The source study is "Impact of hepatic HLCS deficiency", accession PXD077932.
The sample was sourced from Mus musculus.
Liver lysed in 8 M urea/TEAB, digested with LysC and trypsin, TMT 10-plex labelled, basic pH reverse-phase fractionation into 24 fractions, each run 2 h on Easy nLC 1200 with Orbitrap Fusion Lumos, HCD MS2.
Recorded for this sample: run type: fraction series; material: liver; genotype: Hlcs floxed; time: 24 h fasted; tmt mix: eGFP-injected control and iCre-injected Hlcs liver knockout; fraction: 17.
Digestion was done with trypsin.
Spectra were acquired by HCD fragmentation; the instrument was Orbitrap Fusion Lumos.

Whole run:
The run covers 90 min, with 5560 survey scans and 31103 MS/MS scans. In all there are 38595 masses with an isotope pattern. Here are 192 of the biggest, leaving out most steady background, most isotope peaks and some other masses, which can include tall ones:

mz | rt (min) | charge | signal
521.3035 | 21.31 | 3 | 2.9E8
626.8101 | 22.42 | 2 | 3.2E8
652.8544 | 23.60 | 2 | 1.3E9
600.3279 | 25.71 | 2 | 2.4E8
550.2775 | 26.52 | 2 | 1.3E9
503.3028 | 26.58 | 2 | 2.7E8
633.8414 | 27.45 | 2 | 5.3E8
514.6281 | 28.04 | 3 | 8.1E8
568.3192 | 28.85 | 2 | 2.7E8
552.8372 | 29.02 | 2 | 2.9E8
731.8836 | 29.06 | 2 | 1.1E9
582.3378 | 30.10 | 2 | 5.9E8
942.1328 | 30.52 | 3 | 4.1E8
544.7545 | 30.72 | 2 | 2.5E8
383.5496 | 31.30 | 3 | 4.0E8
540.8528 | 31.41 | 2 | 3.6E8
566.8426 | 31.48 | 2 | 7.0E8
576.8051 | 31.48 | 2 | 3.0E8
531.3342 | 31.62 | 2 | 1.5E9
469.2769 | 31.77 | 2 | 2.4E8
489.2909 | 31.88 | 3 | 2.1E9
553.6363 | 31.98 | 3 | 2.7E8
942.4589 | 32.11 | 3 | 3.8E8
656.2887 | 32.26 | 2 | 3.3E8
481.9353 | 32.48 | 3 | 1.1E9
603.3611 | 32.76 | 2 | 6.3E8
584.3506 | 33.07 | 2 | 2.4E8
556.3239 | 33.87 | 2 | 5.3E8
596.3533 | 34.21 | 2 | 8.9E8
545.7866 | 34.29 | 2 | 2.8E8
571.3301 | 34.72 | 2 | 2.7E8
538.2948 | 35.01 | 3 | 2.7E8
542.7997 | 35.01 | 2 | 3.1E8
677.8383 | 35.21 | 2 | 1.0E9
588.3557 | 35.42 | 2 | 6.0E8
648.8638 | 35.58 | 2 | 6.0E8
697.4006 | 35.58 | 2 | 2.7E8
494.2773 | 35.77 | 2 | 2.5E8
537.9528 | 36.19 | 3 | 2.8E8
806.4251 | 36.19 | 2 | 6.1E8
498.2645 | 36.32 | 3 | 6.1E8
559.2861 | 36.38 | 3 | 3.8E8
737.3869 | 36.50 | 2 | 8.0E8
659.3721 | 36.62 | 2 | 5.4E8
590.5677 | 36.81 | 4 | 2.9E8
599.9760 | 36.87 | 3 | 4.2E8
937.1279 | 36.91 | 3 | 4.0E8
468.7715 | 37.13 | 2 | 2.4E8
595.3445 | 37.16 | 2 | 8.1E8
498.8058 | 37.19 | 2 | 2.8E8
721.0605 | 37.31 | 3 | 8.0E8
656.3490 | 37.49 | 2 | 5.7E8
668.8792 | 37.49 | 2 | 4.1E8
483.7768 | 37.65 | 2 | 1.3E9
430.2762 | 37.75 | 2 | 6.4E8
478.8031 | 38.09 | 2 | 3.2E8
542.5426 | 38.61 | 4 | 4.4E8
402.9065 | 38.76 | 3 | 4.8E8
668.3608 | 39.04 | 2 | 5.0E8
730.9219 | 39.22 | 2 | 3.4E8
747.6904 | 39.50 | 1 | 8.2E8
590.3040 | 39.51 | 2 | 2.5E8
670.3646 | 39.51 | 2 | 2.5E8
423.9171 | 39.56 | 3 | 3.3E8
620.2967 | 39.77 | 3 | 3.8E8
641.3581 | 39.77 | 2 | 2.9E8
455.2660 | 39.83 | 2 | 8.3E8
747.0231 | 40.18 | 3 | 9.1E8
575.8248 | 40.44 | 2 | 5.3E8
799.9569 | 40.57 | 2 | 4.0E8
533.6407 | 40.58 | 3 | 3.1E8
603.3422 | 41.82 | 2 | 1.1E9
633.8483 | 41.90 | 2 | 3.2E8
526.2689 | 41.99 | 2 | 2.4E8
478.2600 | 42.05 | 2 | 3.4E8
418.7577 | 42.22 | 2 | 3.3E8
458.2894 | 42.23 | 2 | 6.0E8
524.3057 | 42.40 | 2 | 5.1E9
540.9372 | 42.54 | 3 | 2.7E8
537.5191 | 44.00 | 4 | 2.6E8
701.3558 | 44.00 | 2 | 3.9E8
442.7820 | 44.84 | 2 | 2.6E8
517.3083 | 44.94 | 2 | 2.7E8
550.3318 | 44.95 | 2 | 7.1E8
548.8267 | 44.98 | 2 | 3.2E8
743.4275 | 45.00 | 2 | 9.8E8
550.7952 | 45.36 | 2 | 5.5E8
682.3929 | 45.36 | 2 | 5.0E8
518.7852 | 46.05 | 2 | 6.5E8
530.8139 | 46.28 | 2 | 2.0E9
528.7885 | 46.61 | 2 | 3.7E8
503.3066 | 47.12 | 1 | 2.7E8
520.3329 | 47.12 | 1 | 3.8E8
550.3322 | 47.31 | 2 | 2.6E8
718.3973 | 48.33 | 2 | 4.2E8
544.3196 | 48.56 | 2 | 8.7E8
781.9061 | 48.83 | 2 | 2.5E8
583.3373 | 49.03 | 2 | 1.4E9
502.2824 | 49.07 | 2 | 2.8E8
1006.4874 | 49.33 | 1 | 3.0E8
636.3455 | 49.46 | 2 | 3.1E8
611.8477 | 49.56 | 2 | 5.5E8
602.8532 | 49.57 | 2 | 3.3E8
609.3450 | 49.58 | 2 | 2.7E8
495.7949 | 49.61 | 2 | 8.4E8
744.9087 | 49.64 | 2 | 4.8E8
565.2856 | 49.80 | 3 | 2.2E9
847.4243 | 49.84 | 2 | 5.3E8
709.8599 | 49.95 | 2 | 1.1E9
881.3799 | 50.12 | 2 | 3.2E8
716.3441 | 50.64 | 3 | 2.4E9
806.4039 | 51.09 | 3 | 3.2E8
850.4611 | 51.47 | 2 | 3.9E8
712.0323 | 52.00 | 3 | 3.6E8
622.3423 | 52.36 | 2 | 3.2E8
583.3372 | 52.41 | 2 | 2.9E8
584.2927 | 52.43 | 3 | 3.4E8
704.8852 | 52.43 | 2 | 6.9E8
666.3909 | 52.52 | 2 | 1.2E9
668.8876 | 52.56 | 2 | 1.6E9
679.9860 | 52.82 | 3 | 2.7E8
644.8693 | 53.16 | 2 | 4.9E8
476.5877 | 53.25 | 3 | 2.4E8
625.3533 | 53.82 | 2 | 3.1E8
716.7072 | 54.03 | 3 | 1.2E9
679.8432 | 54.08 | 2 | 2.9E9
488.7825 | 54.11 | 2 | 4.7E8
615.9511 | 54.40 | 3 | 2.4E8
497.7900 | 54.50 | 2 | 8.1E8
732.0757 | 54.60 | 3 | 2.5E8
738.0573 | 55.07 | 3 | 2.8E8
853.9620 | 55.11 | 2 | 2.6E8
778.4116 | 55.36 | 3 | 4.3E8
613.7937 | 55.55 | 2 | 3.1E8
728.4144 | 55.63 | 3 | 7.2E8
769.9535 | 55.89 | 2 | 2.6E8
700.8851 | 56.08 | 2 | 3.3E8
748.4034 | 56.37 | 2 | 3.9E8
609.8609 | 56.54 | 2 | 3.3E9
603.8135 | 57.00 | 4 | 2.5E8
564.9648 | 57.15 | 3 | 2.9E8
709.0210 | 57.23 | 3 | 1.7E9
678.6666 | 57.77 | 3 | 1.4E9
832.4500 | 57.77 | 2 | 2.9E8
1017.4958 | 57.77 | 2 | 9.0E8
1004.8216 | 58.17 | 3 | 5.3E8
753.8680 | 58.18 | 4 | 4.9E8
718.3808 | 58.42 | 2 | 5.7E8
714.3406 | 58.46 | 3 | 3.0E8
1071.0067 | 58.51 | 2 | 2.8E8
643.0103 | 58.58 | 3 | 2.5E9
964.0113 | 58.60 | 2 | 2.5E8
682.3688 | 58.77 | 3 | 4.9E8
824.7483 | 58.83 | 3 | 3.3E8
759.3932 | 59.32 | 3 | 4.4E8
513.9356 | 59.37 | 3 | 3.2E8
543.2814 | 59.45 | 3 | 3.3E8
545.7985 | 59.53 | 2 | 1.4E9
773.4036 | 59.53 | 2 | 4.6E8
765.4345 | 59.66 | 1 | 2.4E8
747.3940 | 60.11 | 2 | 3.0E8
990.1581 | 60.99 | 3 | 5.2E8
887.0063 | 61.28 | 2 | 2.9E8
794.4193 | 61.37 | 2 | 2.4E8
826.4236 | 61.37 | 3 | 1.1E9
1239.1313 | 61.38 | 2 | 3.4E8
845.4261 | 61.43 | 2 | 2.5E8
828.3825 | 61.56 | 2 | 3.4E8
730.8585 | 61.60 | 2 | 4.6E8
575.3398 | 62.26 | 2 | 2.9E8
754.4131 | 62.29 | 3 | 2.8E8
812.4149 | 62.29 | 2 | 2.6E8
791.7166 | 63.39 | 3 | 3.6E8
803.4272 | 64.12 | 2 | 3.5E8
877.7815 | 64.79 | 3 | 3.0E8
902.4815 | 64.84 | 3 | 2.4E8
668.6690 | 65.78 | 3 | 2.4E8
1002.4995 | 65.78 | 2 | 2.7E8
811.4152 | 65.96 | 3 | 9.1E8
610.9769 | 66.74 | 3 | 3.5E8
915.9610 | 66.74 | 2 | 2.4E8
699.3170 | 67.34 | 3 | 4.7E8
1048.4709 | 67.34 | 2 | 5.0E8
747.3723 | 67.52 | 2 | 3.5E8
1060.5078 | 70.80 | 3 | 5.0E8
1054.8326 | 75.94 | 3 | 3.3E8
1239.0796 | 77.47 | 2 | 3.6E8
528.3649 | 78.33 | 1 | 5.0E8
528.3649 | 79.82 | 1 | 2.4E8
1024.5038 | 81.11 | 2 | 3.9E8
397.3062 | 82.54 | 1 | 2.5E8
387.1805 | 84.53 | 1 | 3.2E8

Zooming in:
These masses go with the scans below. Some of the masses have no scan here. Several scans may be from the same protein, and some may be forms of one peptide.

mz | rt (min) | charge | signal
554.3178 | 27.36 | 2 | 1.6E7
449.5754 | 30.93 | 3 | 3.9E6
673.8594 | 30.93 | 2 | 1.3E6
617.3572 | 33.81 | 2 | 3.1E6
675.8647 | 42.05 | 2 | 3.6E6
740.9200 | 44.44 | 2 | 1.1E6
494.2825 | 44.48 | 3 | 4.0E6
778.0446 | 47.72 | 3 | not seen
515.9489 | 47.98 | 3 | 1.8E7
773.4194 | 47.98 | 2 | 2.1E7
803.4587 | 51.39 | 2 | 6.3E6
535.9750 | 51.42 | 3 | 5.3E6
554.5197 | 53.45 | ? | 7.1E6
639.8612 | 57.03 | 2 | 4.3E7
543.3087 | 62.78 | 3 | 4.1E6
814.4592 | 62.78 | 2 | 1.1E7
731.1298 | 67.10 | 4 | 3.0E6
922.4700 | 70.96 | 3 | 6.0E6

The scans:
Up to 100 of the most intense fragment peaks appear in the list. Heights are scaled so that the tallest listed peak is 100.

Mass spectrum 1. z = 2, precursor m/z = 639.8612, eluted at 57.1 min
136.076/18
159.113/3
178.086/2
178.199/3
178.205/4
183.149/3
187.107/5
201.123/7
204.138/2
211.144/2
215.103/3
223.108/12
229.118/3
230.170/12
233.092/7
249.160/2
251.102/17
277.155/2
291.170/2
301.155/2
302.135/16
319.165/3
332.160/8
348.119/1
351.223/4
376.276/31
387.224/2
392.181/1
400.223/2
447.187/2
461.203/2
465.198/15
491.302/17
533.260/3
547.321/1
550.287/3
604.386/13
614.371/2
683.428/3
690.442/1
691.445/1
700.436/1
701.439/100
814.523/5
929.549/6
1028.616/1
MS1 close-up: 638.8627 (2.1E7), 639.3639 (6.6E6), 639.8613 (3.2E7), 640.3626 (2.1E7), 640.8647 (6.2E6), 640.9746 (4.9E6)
Likeliest peptide: YSVDIPLDK(tmt)
Confidence in the match: 0.99
Other candidates: none
Protein: Large ribosomal subunit protein eL27 (Rpl27, P61358)
Matched peaks:
- 136.08: Y immonium
- 159.11: int SV-CO
- 183.15: int IP-CO
- 187.11: int SV
- 201.12: int DI-CO
- 211.14: int IP
- 215.10: int VD
- 223.11: a2+
- 229.12: int DI
- 230.17: whole tag
- 233.09: b2-H2O+
- 251.10: b2+
- 302.14: int SVD
- 332.16: b3-H2O+
- 351.22: y4++
- 376.28: y1+
- 447.19: b4-H2O+
- 465.20: b4+
- 491.30: y2+
- 604.39: y3+
- 683.43: y4-H2O+
- 701.44: y4+
- 814.52: y5+
- 929.55: y6+
- 1028.62: y7+

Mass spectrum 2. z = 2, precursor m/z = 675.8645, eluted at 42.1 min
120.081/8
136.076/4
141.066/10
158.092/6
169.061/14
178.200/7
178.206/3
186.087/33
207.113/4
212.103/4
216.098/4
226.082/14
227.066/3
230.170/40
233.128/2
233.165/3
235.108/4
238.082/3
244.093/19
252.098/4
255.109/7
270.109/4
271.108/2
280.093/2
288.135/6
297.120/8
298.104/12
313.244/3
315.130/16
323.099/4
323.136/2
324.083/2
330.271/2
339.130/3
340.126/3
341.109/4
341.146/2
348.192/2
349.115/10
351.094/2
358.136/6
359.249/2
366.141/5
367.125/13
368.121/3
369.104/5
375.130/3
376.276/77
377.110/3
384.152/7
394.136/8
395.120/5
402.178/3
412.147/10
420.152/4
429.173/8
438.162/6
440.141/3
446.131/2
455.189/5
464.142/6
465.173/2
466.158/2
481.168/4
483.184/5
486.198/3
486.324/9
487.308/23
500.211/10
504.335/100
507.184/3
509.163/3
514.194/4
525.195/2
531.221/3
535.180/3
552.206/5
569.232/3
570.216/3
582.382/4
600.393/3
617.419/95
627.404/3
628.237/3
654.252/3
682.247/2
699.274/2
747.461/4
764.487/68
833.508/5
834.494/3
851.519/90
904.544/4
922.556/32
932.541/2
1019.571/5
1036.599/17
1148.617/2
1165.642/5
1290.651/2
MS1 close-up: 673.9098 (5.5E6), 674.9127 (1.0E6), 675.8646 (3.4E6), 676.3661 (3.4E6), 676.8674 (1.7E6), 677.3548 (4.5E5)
Likeliest peptide: ANENASFLQK(tmt)
Confidence in the match: 0.99
Other candidates: none
Protein: CAP-Gly domain-containing linker protein 1 (Clip1, Q922J3)
Matched peaks:
- 120.08: F immonium
- 158.09: a2+
- 169.06: b2-NH3+
- 186.09: b2+
- 207.11: int SF-CO
- 216.10: int NE-CO
- 226.08: int NE-H2O
- 230.17: whole tag
- 235.11: int SF
- 244.09: int NE
- 297.12: b3-H2O+
- 298.10: b3-NH3+
- 315.13: b3+
- 340.13: int NEN-H2O
- 348.19: int SFL
- 358.14: int NEN
- 359.25: y1-NH3+
- 376.28: y1+
- 412.15: b4-NH3+
- 429.17: b4+
- 483.18: b5-NH3+
- 486.32: y2-H2O+
- 487.31: y2-NH3+
- 500.21: b5+
- 504.34: y2+
- 569.23: b6-H2O+
- 570.22: b6-NH3+
- 600.39: y3-NH3+
- 617.42: y3+
- 747.46: y4-NH3+
- 764.49: y4+
- 833.51: y5-H2O+
- 834.49: y5-NH3+
- 851.52: y5+
- 904.54: y6-H2O+
- 922.56: y6+
- 1019.57: y7-NH3+
- 1036.60: y7+
- 1148.62: y8-NH3+
- 1165.64: y8+

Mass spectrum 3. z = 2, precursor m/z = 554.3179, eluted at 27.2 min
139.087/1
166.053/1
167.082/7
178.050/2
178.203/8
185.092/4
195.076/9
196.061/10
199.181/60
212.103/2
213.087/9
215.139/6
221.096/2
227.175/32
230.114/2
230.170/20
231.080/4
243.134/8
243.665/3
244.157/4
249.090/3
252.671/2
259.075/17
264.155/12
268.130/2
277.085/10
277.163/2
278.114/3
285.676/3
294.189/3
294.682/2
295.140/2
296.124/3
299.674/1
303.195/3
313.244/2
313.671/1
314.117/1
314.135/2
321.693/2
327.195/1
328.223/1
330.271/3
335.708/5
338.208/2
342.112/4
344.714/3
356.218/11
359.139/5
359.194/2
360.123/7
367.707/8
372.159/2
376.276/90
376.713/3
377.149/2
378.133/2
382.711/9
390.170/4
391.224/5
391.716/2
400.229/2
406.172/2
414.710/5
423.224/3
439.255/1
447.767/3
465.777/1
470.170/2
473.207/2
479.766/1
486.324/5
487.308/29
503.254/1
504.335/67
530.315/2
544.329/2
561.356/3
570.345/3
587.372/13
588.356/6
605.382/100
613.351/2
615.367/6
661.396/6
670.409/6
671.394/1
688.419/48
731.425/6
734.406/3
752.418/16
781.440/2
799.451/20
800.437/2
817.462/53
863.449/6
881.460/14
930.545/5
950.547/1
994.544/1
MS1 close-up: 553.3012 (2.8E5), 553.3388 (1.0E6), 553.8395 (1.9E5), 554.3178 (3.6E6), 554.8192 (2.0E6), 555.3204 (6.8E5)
Likeliest peptide: LLEM(ox)TQK(tmt)
Confidence in the match: 0.99
Other candidates: none
Protein: Transport and Golgi organization protein 1 homolog (Mia3, Q8BI84)
Matched peaks:
- 199.18: a2+
- 212.10: int TQ-H2O
- 215.14: int LE-CO
- 221.10: int M(ox)T-CO
- 227.18: b2+
- 230.11: int TQ
- 230.17: whole tag
- 231.08: int M(ox)T-H2O
- 243.13: int LE
- 249.09: int M(ox)T
- 259.08: int EM(ox)-H2O
- 277.09: int EM(ox)
- 328.22: a3+
- 338.21: b3-H2O+
- 344.71: y4-CH4SO++
- 356.22: b3+
- 359.14: int M(ox)TQ-H2O
- 360.12: int EM(ox)T-H2O
- 367.71: y4-H2O++
- 372.16: int LEM(ox)-H2O
- 376.28: y1+
- 376.71: y4++
- 377.15: int M(ox)TQ
- 378.13: int EM(ox)T
- 390.17: int LEM(ox)
- 439.26: b4-CH4SO+
- 486.32: y2-H2O+
- 487.31: y2-NH3+
- 503.25: b4+
- 504.34: y2+
- 587.37: y3-H2O+
- 588.36: y3-NH3+
- 605.38: y3+
- 688.42: y4-CH4SO+
- 734.41: y4-H2O+
- 752.42: y4+
- 817.46: y5-CH4SO+
- 863.45: y5-H2O+
- 881.46: y5+
- 930.55: y6-CH4SO+
- 994.54: y6+

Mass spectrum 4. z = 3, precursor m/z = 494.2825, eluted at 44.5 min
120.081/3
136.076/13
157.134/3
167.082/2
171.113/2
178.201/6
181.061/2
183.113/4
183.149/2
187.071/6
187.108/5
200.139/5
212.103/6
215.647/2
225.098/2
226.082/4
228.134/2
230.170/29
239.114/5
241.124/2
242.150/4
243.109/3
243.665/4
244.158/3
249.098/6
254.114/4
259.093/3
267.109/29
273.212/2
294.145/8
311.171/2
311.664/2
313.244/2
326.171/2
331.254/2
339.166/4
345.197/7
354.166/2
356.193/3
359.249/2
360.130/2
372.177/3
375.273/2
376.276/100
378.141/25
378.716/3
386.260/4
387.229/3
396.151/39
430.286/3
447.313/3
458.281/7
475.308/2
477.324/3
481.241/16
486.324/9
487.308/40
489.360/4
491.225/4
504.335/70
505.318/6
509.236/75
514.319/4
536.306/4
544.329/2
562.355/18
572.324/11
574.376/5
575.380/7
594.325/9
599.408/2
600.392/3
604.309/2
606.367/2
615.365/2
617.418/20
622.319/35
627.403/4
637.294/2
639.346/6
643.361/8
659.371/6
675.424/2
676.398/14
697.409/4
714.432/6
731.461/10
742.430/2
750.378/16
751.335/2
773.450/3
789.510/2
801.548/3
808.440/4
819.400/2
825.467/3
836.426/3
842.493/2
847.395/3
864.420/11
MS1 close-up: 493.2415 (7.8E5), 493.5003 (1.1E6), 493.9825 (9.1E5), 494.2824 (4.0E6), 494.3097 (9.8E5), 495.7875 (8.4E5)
Likeliest peptide: HEEILQNLQK(tmt)
Confidence in the match: 0.99
Other candidates: none
Protein: CAP-Gly domain-containing linker protein 1 (Clip1, Q922J3)
Matched peaks:
- 200.14: int NL-CO
- 228.13: int NL
- 230.17: whole tag
- 239.11: a2+
- 242.15: int LQ
- 243.11: int QN
- 244.16: y2-NH3++
- 249.10: b2-H2O+
- 259.09: int EE
- 267.11: b2+
- 311.66: b5++
- 354.17: int EEI-H2O
- 356.19: int LQN
- 359.25: y1-NH3+
- 372.18: int EEI
- 376.28: y1+
- 378.14: b3-H2O+
- 396.15: b3+
- 481.24: a4+
- 486.32: y2-H2O+
- 487.31: y2-NH3+
- 491.23: b4-H2O+
- 504.34: y2+
- 509.24: b4+
- 594.33: a5+
- 599.41: y3-H2O+
- 600.39: y3-NH3+
- 604.31: b5-H2O+
- 617.42: y3+
- 622.32: b5+
- 714.43: y4-NH3+
- 731.46: y4+
- 750.38: b6+
- 836.43: a7+
- 842.49: y5-NH3+
- 847.40: b7-NH3+
- 864.42: b7+

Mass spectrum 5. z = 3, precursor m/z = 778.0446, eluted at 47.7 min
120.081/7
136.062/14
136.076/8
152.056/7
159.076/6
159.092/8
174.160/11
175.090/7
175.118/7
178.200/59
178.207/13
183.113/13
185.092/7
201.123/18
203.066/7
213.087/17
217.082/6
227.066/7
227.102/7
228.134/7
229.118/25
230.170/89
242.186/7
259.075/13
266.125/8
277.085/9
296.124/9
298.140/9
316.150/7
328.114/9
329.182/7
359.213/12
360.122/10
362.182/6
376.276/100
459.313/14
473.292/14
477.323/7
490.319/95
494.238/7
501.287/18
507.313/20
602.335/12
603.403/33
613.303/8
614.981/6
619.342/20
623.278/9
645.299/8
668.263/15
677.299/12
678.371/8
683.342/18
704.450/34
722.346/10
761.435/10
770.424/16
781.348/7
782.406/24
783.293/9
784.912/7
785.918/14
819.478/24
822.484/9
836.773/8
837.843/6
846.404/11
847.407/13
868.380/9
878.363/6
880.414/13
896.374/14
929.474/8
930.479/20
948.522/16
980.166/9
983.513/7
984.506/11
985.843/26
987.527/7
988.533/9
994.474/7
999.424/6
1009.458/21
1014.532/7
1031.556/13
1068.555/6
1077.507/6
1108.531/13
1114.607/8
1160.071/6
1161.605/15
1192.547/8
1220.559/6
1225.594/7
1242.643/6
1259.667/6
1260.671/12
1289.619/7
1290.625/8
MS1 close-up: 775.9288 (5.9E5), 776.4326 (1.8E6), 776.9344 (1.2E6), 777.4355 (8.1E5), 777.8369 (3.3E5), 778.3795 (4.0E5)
Likeliest peptide: LDSAEDQHLVEM(ox)EDTLNK(tmt)
Confidence in the match: 0.99
Other candidates: none
Protein: CAP-Gly domain-containing linker protein 1 (Clip1, Q922J3)
Matched peaks:
- 201.12: a2+
- 229.12: b2+
- 230.17: whole tag
- 298.14: b3-H2O+
- 316.15: b3+
- 329.18: int TLN
- 376.28: y1+
- 473.29: y2-NH3+
- 490.32: y2+
- 494.24: int DQHL
- 603.40: y3+
- 704.45: y4+
- 819.48: y5+
- 868.38: a8+
- 878.36: b8-H2O+
- 896.37: b8+
- 948.52: y6+
- 1009.46: b9+
- 1031.56: y7-CH4SO+
- 1108.53: b10+
- 1259.67: y9-CH4SO+

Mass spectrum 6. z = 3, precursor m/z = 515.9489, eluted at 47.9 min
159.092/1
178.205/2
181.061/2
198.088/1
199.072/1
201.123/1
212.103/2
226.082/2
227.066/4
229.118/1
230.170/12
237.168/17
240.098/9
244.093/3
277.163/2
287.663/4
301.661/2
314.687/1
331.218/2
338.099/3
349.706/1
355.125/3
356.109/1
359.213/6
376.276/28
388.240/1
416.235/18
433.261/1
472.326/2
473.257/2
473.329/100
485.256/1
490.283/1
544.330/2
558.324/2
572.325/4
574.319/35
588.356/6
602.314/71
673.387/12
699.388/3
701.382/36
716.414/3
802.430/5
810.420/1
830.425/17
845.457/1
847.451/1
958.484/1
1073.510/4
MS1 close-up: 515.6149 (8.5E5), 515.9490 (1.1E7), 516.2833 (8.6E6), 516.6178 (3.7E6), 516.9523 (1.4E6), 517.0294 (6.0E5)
Likeliest peptide: (tmt)-EGWVEQDPK(tmt)
Confidence in the match: 0.99
Other candidates: none
Protein: Glycerol kinase 2 (Gk2, Q9WU65) (or a close relative)
Matched peaks:
- 159.09: W immonium
- 201.12: int VE-CO
- 229.12: int VE
- 230.17: whole tag
- 237.17: y2++
- 244.09: int QD
- 331.22: a1+
- 349.71: y4-H2O++
- 359.21: b1+
- 376.28: y1+
- 388.24: a2+
- 416.24: b2+
- 473.33: y2+
- 574.32: a3+
- 588.36: y3+
- 602.31: b3+
- 673.39: a4+
- 699.39: y4-NH3+
- 701.38: b4+
- 716.41: y4+
- 802.43: a5+
- 830.43: b5+
- 845.46: y5+
- 958.48: b6+
- 1073.51: b7+

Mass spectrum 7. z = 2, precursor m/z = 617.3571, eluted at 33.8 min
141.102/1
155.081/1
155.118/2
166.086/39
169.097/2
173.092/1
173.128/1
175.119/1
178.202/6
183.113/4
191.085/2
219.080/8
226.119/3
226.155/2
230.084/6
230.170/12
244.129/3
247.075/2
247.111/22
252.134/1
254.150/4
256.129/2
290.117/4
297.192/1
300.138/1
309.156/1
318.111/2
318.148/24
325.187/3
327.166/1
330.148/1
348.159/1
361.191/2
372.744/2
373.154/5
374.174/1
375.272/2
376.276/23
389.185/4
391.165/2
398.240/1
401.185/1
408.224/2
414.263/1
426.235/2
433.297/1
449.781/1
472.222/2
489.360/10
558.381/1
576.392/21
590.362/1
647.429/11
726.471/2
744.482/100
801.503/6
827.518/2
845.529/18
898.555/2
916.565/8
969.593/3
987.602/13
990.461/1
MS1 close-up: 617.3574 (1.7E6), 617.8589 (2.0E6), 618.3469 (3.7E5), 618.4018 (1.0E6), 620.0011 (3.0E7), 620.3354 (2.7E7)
Likeliest peptide: VM(ox)AATPASLK(tmt)
Confidence in the match: 0.99
Other candidates: none
Protein: CAP-Gly domain-containing linker protein 1 (Clip1, Q922J3)
Matched peaks:
- 141.10: int PA-CO
- 155.08: int AT-H2O
- 169.10: int PA
- 173.09: int AT
- 183.11: b2-CH4SO+
- 191.09: int M(ox)A-CO
- 219.08: int M(ox)A
- 226.12: int AAT-H2O
- 230.17: whole tag
- 244.13: int AAT
- 247.11: b2+
- 254.15: b3-CH4SO+
- 256.13: int PAS
- 290.12: int M(ox)AA
- 300.14: b3-H2O+
- 318.15: b3+
- 325.19: b4-CH4SO+
- 361.19: a4+
- 372.74: y5++
- 376.28: y1+
- 389.19: b4+
- 391.17: int M(ox)AAT
- 414.26: y6-H2O++
- 426.24: b5-CH4SO+
- 449.78: y7-H2O++
- 472.22: b5-H2O+
- 489.36: y2+
- 558.38: y3-H2O+
- 576.39: y3+
- 647.43: y4+
- 726.47: y5-H2O+
- 744.48: y5+
- 827.52: y6-H2O+
- 845.53: y6+
- 898.56: y7-H2O+
- 916.57: y7+
- 969.59: y8-H2O+
- 987.60: y8+

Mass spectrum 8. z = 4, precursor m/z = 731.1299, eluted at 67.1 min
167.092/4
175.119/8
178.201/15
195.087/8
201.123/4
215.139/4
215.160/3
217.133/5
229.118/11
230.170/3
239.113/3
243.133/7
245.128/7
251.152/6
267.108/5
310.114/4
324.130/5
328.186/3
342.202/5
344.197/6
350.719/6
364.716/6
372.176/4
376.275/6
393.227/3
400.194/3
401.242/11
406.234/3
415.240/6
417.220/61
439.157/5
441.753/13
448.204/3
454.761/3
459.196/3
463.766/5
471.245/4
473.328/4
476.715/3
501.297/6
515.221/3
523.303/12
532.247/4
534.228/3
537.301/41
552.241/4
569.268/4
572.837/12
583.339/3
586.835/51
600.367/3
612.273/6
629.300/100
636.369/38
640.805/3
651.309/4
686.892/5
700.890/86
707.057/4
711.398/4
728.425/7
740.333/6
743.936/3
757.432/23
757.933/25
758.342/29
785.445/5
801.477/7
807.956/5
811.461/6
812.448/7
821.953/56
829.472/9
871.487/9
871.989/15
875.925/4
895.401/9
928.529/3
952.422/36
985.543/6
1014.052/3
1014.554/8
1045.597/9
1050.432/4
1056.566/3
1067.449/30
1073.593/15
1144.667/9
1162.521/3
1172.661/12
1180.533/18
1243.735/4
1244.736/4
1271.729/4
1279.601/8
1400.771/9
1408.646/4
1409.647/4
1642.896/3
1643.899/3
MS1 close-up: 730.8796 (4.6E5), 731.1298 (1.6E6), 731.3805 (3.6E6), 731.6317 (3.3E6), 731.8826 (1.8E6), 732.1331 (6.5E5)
Likeliest peptide: (tmt)-RDVQTPFVVELEVLDGHEPDGGQR
Confidence in the match: 0.99
Other candidates: none
Protein: Acyl-coenzyme A thioesterase 1 (Acot1, O55137) (or a close relative)
Matched peaks:
- 167.09: int GH-CO
- 175.12: y1+
- 195.09: int GH
- 201.12: int VE-CO
- 215.14: int EL-CO
- 217.13: int PF-CO
- 229.12: int VE
- 230.17: whole tag
- 239.11: int HE-CO
- 243.13: int EL
- 245.13: int PF
- 251.15: b2++
- 267.11: int HE
- 310.11: int DGH
- 324.13: int GHE
- 328.19: int VVE
- 342.20: int VEL
- 344.20: int PFV
- 364.72: b4++
- 372.18: int ELE
- 400.19: y4-NH3+
- 406.23: b5-H2O++
- 415.24: b5++
- 417.22: y4+
- 439.16: int DGHE
- 448.20: y8++
- 454.76: b6-H2O++
- 463.77: b6++
- 471.25: int VELE
- 476.72: y9++
- 501.30: b2+
- 515.22: y5-NH3+
- 532.25: y5+
- 534.23: y10++
- 537.30: b7++
- 583.34: b3-NH3+
- 586.84: b8++
- 600.37: b3+
- 612.27: y6-NH3+
- 629.30: y6+
- 636.37: b9++
- 700.89: b10++
- 711.40: b4-NH3+
- 728.43: b4+
- 740.33: y7-H2O+
- 757.43: b11++
- 757.93: b11++ isotope
- 758.34: y7+
- 801.48: a5+
- 811.46: b5-H2O+
- 812.45: b5-NH3+
- 821.95: b12++
- 829.47: b5+
- 871.49: b13++
- 871.99: b13++ isotope
- 895.40: y8+
- 952.42: y9+
- 985.54: b15++
- 1014.05: b16++
- 1045.60: a7+
- 1050.43: y10-NH3+
- 1056.57: b7-NH3+
- 1067.45: y10+
- 1073.59: b7+
- 1144.67: a8+
- 1162.52: y11-H2O+
- 1172.66: b8+
- 1180.53: y11+
- 1243.74: a9+
- 1244.74: a9+ isotope
- 1271.73: b9+
- 1279.60: y12+
- 1400.77: b10+
- 1408.65: y13+
- 1409.65: y13+ isotope
- 1642.90: b12+
- 1643.90: b12+ isotope

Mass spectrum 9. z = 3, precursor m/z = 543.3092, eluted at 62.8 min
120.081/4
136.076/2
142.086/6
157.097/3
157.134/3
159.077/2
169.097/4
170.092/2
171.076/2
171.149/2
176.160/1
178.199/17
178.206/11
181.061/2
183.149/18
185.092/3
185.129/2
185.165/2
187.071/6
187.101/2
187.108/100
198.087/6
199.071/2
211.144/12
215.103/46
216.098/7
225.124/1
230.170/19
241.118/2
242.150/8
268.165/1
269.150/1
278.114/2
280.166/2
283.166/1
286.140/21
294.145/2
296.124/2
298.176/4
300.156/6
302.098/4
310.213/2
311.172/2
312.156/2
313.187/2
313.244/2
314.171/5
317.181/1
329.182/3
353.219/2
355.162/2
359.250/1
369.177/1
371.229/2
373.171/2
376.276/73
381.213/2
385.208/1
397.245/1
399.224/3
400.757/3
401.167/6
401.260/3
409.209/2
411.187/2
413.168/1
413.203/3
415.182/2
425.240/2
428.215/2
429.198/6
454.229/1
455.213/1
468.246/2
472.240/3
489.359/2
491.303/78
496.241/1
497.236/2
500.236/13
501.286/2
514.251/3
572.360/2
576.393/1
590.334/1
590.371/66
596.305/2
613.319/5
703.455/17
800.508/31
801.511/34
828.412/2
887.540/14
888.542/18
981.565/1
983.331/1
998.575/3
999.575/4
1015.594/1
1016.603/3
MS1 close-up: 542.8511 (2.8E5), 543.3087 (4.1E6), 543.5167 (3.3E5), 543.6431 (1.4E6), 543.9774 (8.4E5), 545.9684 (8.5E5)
Likeliest peptide: DVVDALQSPLVDK(tmt)
Confidence in the match: 0.99
Other candidates: none
Protein: Acyl-coenzyme A thioesterase 1 (Acot1, O55137)
Matched peaks:
- 157.10: int SP-CO
- 157.13: int AL-CO
- 159.08: int DA-CO
- 183.15: int PL-CO
- 185.09: int SP
- 185.13: int AL
- 187.07: int DA
- 187.11: a2+
- 198.09: int QS-H2O
- 211.14: int PL
- 215.10: b2+
- 216.10: int QS
- 230.17: whole tag
- 242.15: int LQ
- 280.17: int SPL-H2O
- 286.14: int VDA
- 298.18: int SPL
- 300.16: int DAL
- 310.21: int PLV
- 311.17: int LQS-H2O
- 313.19: int ALQ
- 314.17: b3+
- 329.18: int LQS
- 359.25: y1-NH3+
- 376.28: y1+
- 385.21: int VVDA
- 397.25: int SPLV
- 399.22: int VDAL
- 400.76: y5++
- 411.19: b4-H2O+
- 425.24: int PLVD
- 428.22: int DALQ
- 429.20: b4+
- 472.24: a5+
- 491.30: y2+
- 500.24: b5+
- 572.36: y3-H2O+
- 590.37: y3+
- 613.32: b6+
- 703.46: y4+
- 800.51: y5+
- 828.41: b8+
- 887.54: y6+
- 998.58: y7-NH3+
- 1015.59: y7+

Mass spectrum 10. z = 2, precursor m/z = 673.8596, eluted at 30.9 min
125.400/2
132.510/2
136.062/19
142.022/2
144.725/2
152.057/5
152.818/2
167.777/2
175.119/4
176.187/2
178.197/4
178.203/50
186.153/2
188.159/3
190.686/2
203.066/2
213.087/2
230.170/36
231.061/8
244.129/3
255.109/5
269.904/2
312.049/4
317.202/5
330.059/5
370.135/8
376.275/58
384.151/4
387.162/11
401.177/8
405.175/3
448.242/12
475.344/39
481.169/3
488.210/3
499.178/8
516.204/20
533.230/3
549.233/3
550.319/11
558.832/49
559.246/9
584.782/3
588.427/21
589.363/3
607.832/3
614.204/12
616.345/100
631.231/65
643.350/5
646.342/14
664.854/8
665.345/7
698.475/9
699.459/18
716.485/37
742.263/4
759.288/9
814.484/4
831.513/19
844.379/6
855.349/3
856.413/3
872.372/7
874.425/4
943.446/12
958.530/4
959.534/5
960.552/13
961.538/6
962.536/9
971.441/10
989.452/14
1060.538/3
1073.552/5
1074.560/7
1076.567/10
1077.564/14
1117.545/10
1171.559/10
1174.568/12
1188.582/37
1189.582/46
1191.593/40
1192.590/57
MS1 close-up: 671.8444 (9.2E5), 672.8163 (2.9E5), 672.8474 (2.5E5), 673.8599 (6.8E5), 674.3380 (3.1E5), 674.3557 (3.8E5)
Likeliest peptide: DDREDQLVK(tmt)
Confidence in the match: 0.99
Other candidates: none
Protein: CAP-Gly domain-containing linker protein 1 (Clip1, Q922J3)
Matched peaks:
- 203.07: a2+
- 230.17: whole tag
- 231.06: b2+
- 370.14: b3-NH3+
- 376.28: y1+
- 387.16: b3+
- 401.18: int DRE
- 475.34: y2+
- 488.21: a4+
- 499.18: b4-NH3+
- 516.20: b4+
- 550.32: y7-NH3++
- 558.83: y7++
- 588.43: y3+
- 607.83: y8-NH3++
- 614.20: b5-NH3+
- 616.35: y8++
- 631.23: b5+
- 664.85: prec-H2O++
- 665.35: prec-NH3++
- 698.48: y4-H2O+
- 699.46: y4-NH3+
- 716.49: y4+
- 742.26: b6-NH3+
- 759.29: b6+
- 814.48: y5-NH3+
- 831.51: y5+
- 844.38: a7+
- 855.35: b7-NH3+
- 872.37: b7+
- 943.45: a8+
- 960.55: y6+
- 971.44: b8+

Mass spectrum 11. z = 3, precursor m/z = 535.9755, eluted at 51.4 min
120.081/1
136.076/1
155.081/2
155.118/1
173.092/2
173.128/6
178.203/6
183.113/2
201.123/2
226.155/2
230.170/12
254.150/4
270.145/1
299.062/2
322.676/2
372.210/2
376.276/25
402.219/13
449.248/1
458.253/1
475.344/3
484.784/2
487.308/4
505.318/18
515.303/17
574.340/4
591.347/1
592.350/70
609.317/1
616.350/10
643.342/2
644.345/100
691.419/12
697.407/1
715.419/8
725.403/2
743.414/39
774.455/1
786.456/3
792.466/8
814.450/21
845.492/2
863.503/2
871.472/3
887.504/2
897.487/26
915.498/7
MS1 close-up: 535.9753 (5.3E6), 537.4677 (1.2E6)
Likeliest peptide: (tmt)-GDLEVATVSEK(tmt)
Confidence in the match: 0.99
Other candidates: none
Protein: CAP-Gly domain-containing linker protein 1 (Clip1, Q922J3)
Matched peaks:
- 155.08: int AT-H2O
- 173.09: int AT
- 173.13: int TV-CO
- 183.11: int TV-H2O
- 201.12: int TV
- 230.17: whole tag
- 376.28: y1+
- 402.22: b2+
- 487.31: a3+
- 505.32: y2+
- 515.30: b3+
- 574.34: y3-H2O+
- 592.35: y3+
- 616.35: a4+
- 644.35: b4+
- 691.42: y4+
- 715.42: a5+
- 725.40: b5-H2O+
- 743.41: b5+
- 774.46: y5-H2O+
- 786.46: a6+
- 792.47: y5+
- 814.45: b6+
- 845.49: y6-H2O+
- 863.50: y6+
- 887.50: a7+
- 897.49: b7-H2O+
- 915.50: b7+

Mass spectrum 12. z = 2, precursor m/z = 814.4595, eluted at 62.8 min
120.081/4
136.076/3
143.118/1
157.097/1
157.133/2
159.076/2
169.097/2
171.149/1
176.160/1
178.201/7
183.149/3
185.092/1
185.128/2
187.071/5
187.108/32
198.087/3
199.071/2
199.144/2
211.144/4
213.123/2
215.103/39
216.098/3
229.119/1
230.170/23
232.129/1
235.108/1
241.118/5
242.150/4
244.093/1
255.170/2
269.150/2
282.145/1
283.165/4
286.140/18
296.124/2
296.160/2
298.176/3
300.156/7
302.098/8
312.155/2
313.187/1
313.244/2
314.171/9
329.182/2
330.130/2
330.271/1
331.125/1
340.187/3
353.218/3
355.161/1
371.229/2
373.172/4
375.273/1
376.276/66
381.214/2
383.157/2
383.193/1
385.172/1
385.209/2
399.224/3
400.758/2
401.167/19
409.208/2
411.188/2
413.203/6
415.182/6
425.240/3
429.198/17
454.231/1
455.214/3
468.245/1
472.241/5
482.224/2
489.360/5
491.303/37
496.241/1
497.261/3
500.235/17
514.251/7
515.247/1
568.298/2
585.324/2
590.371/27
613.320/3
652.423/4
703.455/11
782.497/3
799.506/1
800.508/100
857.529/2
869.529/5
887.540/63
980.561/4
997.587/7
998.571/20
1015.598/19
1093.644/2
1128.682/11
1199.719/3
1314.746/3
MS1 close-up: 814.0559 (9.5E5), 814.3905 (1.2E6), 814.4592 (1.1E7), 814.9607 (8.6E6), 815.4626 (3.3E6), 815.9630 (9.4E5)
Same neutral mass as scan 9, in a different charge state and at about the same time. Shared peaks include that scan's b6+, y1+, y2+, y3+, y4+, y5+, y6+ and y7+.
Likeliest peptide: DVVDALQSPLVDK(tmt)
Confidence in the match: 0.99
Other candidates: none
Protein: Acyl-coenzyme A thioesterase 1 (Acot1, O55137)
Matched peaks:
- 157.10: int SP-CO
- 157.13: int AL-CO
- 159.08: int DA-CO
- 171.15: int VV-CO
- 183.15: int PL-CO
- 185.09: int SP
- 185.13: int AL
- 187.07: int DA
- 187.11: a2+
- 198.09: int QS-H2O
- 199.14: int VV
- 211.14: int PL
- 215.10: b2+
- 216.10: int QS
- 230.17: whole tag
- 242.15: int LQ
- 286.14: int VDA
- 296.16: b3-H2O+
- 298.18: int SPL
- 300.16: int DAL
- 313.19: int ALQ
- 314.17: b3+
- 329.18: int LQS
- 376.28: y1+
- 385.21: int VVDA
- 399.22: int VDAL
- 411.19: b4-H2O+
- 425.24: int PLVD
- 429.20: b4+
- 472.24: a5+
- 482.22: b5-H2O+
- 491.30: y2+
- 500.24: b5+
- 585.32: a6+
- 590.37: y3+
- 613.32: b6+
- 703.46: y4+
- 782.50: y5-H2O+
- 800.51: y5+
- 869.53: y6-H2O+
- 887.54: y6+
- 997.59: y7-H2O+
- 998.57: y7-NH3+
- 1015.60: y7+
- 1128.68: y8+
- 1199.72: y9+
- 1314.75: y10+

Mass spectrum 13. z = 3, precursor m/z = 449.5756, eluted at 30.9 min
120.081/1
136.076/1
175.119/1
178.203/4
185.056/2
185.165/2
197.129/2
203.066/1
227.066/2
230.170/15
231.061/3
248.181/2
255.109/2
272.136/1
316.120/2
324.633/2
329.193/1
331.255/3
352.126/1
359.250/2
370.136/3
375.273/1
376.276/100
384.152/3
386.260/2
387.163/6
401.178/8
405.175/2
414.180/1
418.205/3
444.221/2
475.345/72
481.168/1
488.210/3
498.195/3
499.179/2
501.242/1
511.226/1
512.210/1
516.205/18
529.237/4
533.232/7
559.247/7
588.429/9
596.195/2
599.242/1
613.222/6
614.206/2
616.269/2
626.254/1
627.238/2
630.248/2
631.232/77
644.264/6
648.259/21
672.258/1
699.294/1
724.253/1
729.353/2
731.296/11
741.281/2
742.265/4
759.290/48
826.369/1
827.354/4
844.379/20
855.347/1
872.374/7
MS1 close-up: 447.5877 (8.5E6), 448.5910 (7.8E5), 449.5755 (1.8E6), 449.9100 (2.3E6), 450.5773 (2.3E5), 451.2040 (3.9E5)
The same neutral mass as scan 10, at another charge and at about the same time. Recurring here: that scan's b3+, b4+, b5+, b6+, b7+, y1+, y2+ and y3+.
Likeliest peptide: DDREDQLVK(tmt)
Confidence in the match: 0.99
Other candidates: none
Protein: CAP-Gly domain-containing linker protein 1 (Clip1, Q922J3)
Matched peaks:
- 203.07: a2+
- 230.17: whole tag
- 231.06: b2+
- 272.14: int DR
- 316.12: b5++
- 359.25: y1-NH3+
- 370.14: b3-NH3+
- 376.28: y1+
- 387.16: b3+
- 401.18: int DRE
- 475.35: y2+
- 488.21: a4+
- 498.20: b4-H2O+
- 499.18: b4-NH3+
- 516.21: b4+
- 529.24: int REDQ
- 588.43: y3+
- 613.22: b5-H2O+
- 614.21: b5-NH3+
- 631.23: b5+
- 731.30: a6+
- 741.28: b6-H2O+
- 742.27: b6-NH3+
- 759.29: b6+
- 844.38: a7+
- 855.35: b7-NH3+
- 872.37: b7+

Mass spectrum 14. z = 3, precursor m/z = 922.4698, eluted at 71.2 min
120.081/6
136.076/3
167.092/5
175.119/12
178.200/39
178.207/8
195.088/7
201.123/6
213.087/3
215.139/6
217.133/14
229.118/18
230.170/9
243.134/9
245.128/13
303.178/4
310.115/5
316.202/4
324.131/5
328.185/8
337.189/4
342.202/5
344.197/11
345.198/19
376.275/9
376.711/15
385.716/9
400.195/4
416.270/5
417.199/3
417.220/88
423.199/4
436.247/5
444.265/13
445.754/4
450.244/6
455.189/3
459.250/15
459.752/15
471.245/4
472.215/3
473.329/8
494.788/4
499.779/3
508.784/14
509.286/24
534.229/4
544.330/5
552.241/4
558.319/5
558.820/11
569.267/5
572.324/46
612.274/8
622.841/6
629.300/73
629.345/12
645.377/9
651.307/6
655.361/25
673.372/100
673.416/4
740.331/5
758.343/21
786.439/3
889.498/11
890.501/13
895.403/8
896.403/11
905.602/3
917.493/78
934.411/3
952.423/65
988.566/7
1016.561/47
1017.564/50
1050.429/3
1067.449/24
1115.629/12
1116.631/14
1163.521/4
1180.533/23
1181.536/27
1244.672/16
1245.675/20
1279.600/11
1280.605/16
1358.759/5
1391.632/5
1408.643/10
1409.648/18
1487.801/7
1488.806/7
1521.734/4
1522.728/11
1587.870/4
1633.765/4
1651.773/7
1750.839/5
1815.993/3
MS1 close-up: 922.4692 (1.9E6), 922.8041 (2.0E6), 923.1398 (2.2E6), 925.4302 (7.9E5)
Against scan 8, this peptide measures about 156.10 Da lighter. The peaks in common include that scan's y7+, y8+, y9+, y10+, y10++, y11+, y12+ and y13+. Shifted by that mass: scan 8's b2+ to 345.20 (b1+ here), b3+ to 444.27 (b2+ here), b4+ to 572.32 (b3+ here), b5+ to 673.37 (b4+ here), b7+ to 917.49 (b6+ here).
Likeliest peptide: (tmt)-DVQTPFVVELEVLDGHEPDGGQR
Confidence in the match: 0.99
Other candidates: none
Protein: Acyl-coenzyme A thioesterase 1 (Acot1, O55137) (or a close relative)
Matched peaks:
- 120.08: F immonium
- 167.09: int GH-CO
- 175.12: y1+
- 195.09: int GH
- 201.12: int VE-CO
- 213.09: int PD
- 215.14: int EL-CO
- 217.13: int PF-CO
- 229.12: int VE
- 230.17: whole tag
- 243.13: int EL
- 245.13: int PF
- 303.18: y2+
- 310.12: int DGH
- 324.13: int GHE
- 328.19: int VVE
- 342.20: int VEL
- 344.20: int PFV
- 345.20: b1+
- 400.20: y4-NH3+
- 416.27: a2+
- 417.22: y4+
- 423.20: int LDGH
- 444.27: b2+
- 455.19: int PDGGQ
- 471.25: int VELE
- 534.23: y10++
- 544.33: a3+
- 572.32: b3+
- 612.27: y6-NH3+
- 629.30: y6+
- 645.38: a4+
- 655.36: b4-H2O+
- 673.37: b4+
- 740.33: y7-H2O+
- 758.34: y7+
- 889.50: a6+
- 895.40: y8+
- 917.49: b6+
- 934.41: y9-H2O+
- 952.42: y9+
- 988.57: a7+
- 1016.56: b7+
- 1017.56: b7+ isotope
- 1050.43: y10-NH3+
- 1067.45: y10+
- 1115.63: b8+
- 1116.63: b8+ isotope
- 1180.53: y11+
- 1181.54: y11+ isotope
- 1244.67: b9+
- 1245.68: b9+ isotope
- 1279.60: y12+
- 1280.61: y12+ isotope
- 1408.64: y13+
- 1521.73: y14+

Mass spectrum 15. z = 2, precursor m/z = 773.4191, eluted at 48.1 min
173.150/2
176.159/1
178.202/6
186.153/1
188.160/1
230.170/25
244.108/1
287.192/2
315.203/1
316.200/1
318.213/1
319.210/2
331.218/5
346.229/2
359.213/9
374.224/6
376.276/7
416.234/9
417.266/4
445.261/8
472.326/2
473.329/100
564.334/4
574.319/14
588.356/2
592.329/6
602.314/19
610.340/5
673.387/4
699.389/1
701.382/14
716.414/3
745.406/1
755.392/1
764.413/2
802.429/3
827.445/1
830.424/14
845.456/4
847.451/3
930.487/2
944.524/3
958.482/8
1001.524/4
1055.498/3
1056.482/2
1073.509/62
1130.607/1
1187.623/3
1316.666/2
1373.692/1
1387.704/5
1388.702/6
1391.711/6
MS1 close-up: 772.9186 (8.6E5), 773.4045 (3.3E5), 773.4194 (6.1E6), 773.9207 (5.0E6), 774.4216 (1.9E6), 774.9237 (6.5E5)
The same neutral mass as scan 6, in a different charge state and at about the same time. Shared peaks include scan 6's b5+, b6+, b7+, y1+, y2+, y3+, y4+ and y5+.
Likeliest peptide: (tmt)-EGWVEQDPK(tmt)
Confidence in the match: 0.99
Other candidates: none
Protein: Glycerol kinase 2 (Gk2, Q9WU65) (or a close relative)
Matched peaks:
- 230.17: whole tag
- 244.11: int GW
- 331.22: a1+
- 359.21: b1+
- 376.28: y1+
- 416.23: b2+
- 473.33: y2+
- 574.32: a3+
- 588.36: y3+
- 602.31: b3+
- 673.39: a4+
- 699.39: y4-NH3+
- 701.38: b4+
- 716.41: y4+
- 764.41: prec-H2O++
- 802.43: a5+
- 827.45: y5-H2O+
- 830.42: b5+
- 845.46: y5+
- 930.49: a6+
- 944.52: y6+
- 958.48: b6+
- 1055.50: b7-H2O+
- 1056.48: b7-NH3+
- 1073.51: b7+
- 1130.61: y7+
- 1187.62: y8+

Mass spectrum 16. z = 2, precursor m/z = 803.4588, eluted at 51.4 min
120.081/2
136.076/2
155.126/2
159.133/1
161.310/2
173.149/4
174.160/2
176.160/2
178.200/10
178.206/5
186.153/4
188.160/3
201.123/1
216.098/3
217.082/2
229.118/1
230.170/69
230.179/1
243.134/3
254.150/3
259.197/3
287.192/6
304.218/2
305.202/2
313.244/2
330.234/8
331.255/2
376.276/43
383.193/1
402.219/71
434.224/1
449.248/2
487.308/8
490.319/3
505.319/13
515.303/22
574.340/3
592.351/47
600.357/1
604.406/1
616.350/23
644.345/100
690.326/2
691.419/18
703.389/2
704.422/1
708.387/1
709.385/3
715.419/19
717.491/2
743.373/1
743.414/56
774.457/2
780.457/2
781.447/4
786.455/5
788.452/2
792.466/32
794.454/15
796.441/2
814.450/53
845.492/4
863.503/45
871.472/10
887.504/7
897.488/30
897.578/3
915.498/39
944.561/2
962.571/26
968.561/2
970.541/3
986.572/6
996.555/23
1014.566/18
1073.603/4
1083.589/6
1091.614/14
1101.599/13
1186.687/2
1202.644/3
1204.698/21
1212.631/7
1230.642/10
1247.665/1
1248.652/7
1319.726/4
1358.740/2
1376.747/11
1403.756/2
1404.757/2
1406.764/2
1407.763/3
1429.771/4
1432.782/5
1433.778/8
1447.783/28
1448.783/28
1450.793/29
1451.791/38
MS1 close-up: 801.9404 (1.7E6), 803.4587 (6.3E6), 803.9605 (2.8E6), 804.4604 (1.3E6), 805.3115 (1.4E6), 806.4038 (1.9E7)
The same neutral mass as scan 11, in a different charge state and at about the same time. The peaks in common include scan 11's b6+, b7+, y1+, y2+, y3+, y4+, y5+ and y6+.
Likeliest peptide: (tmt)-GDLEVATVSEK(tmt)
Confidence in the match: 0.99
Other candidates: none
Protein: CAP-Gly domain-containing linker protein 1 (Clip1, Q922J3)
Matched peaks:
- 201.12: int TV
- 217.08: int SE
- 229.12: int DL
- 230.17: whole tag
- 243.13: int LE
- 259.20: a1+
- 287.19: b1+
- 376.28: y1+
- 402.22: b2+
- 487.31: a3+
- 505.32: y2+
- 515.30: b3+
- 574.34: y3-H2O+
- 592.35: y3+
- 616.35: a4+
- 644.35: b4+
- 691.42: y4+
- 715.42: a5+
- 743.41: b5+
- 774.46: y5-H2O+
- 786.46: a6+
- 792.47: y5+
- 794.45: prec-H2O++
- 796.44: b6-H2O+
- 814.45: b6+
- 845.49: y6-H2O+
- 863.50: y6+
- 887.50: a7+
- 897.49: b7-H2O+
- 915.50: b7+
- 944.56: y7-H2O+
- 962.57: y7+
- 986.57: a8+
- 996.56: b8-H2O+
- 1014.57: b8+
- 1073.60: y8-H2O+
- 1083.59: b9-H2O+
- 1091.61: y8+
- 1101.60: b9+
- 1186.69: y9-H2O+
- 1202.64: a10+
- 1204.70: y9+
- 1212.63: b10-H2O+
- 1230.64: b10+
- 1319.73: y10+

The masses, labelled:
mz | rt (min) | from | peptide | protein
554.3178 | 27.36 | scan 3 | LLEM(ox)TQK(tmt) | Mia3
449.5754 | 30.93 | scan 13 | DDREDQLVK(tmt) | Clip1
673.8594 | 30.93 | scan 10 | DDREDQLVK(tmt) | Clip1
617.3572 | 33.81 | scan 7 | VM(ox)AATPASLK(tmt) | Clip1
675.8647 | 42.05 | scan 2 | ANENASFLQK(tmt) | Clip1
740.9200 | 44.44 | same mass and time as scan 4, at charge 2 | HEEILQNLQK(tmt) | Clip1
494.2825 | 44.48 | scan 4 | HEEILQNLQK(tmt) | Clip1
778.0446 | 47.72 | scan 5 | LDSAEDQHLVEM(ox)EDTLNK(tmt) | Clip1
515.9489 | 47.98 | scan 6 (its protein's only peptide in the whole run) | (tmt)-EGWVEQDPK(tmt) | Gk2 (or a close relative) (rests on one peptide)
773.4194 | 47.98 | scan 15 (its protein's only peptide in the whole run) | (tmt)-EGWVEQDPK(tmt) | Gk2 (or a close relative) (rests on one peptide)
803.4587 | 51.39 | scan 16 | (tmt)-GDLEVATVSEK(tmt) | Clip1
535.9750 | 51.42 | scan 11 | (tmt)-GDLEVATVSEK(tmt) | Clip1
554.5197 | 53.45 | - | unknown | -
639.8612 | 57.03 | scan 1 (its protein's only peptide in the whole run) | YSVDIPLDK(tmt) | Rpl27 (rests on one peptide)
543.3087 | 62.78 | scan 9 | DVVDALQSPLVDK(tmt) | Acot1
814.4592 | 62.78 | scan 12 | DVVDALQSPLVDK(tmt) | Acot1
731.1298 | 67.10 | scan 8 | (tmt)-RDVQTPFVVELEVLDGHEPDGGQR | Acot1 (or a close relative)
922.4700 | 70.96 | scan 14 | (tmt)-DVQTPFVVELEVLDGHEPDGGQR | Acot1 (or a close relative)

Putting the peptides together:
- Scans 2, 4, 5, 7, 10, 11, 13 and 16: 6 peptides of CAP-Gly domain-containing linker protein 1 (Clip1, Q922J3). These scans cover residues 298-307, 452-462, 670-687, 866-874, 921-930 and 993-1002 of its 1391 residues.
- Scans 8, 9, 12 and 14: 3 peptides of Acyl-coenzyme A thioesterase 1 (Acot1, O55137). These scans cover residues 96-119 and 291-303 of its 419 residues. 2 of the peptides could also come from a close relative.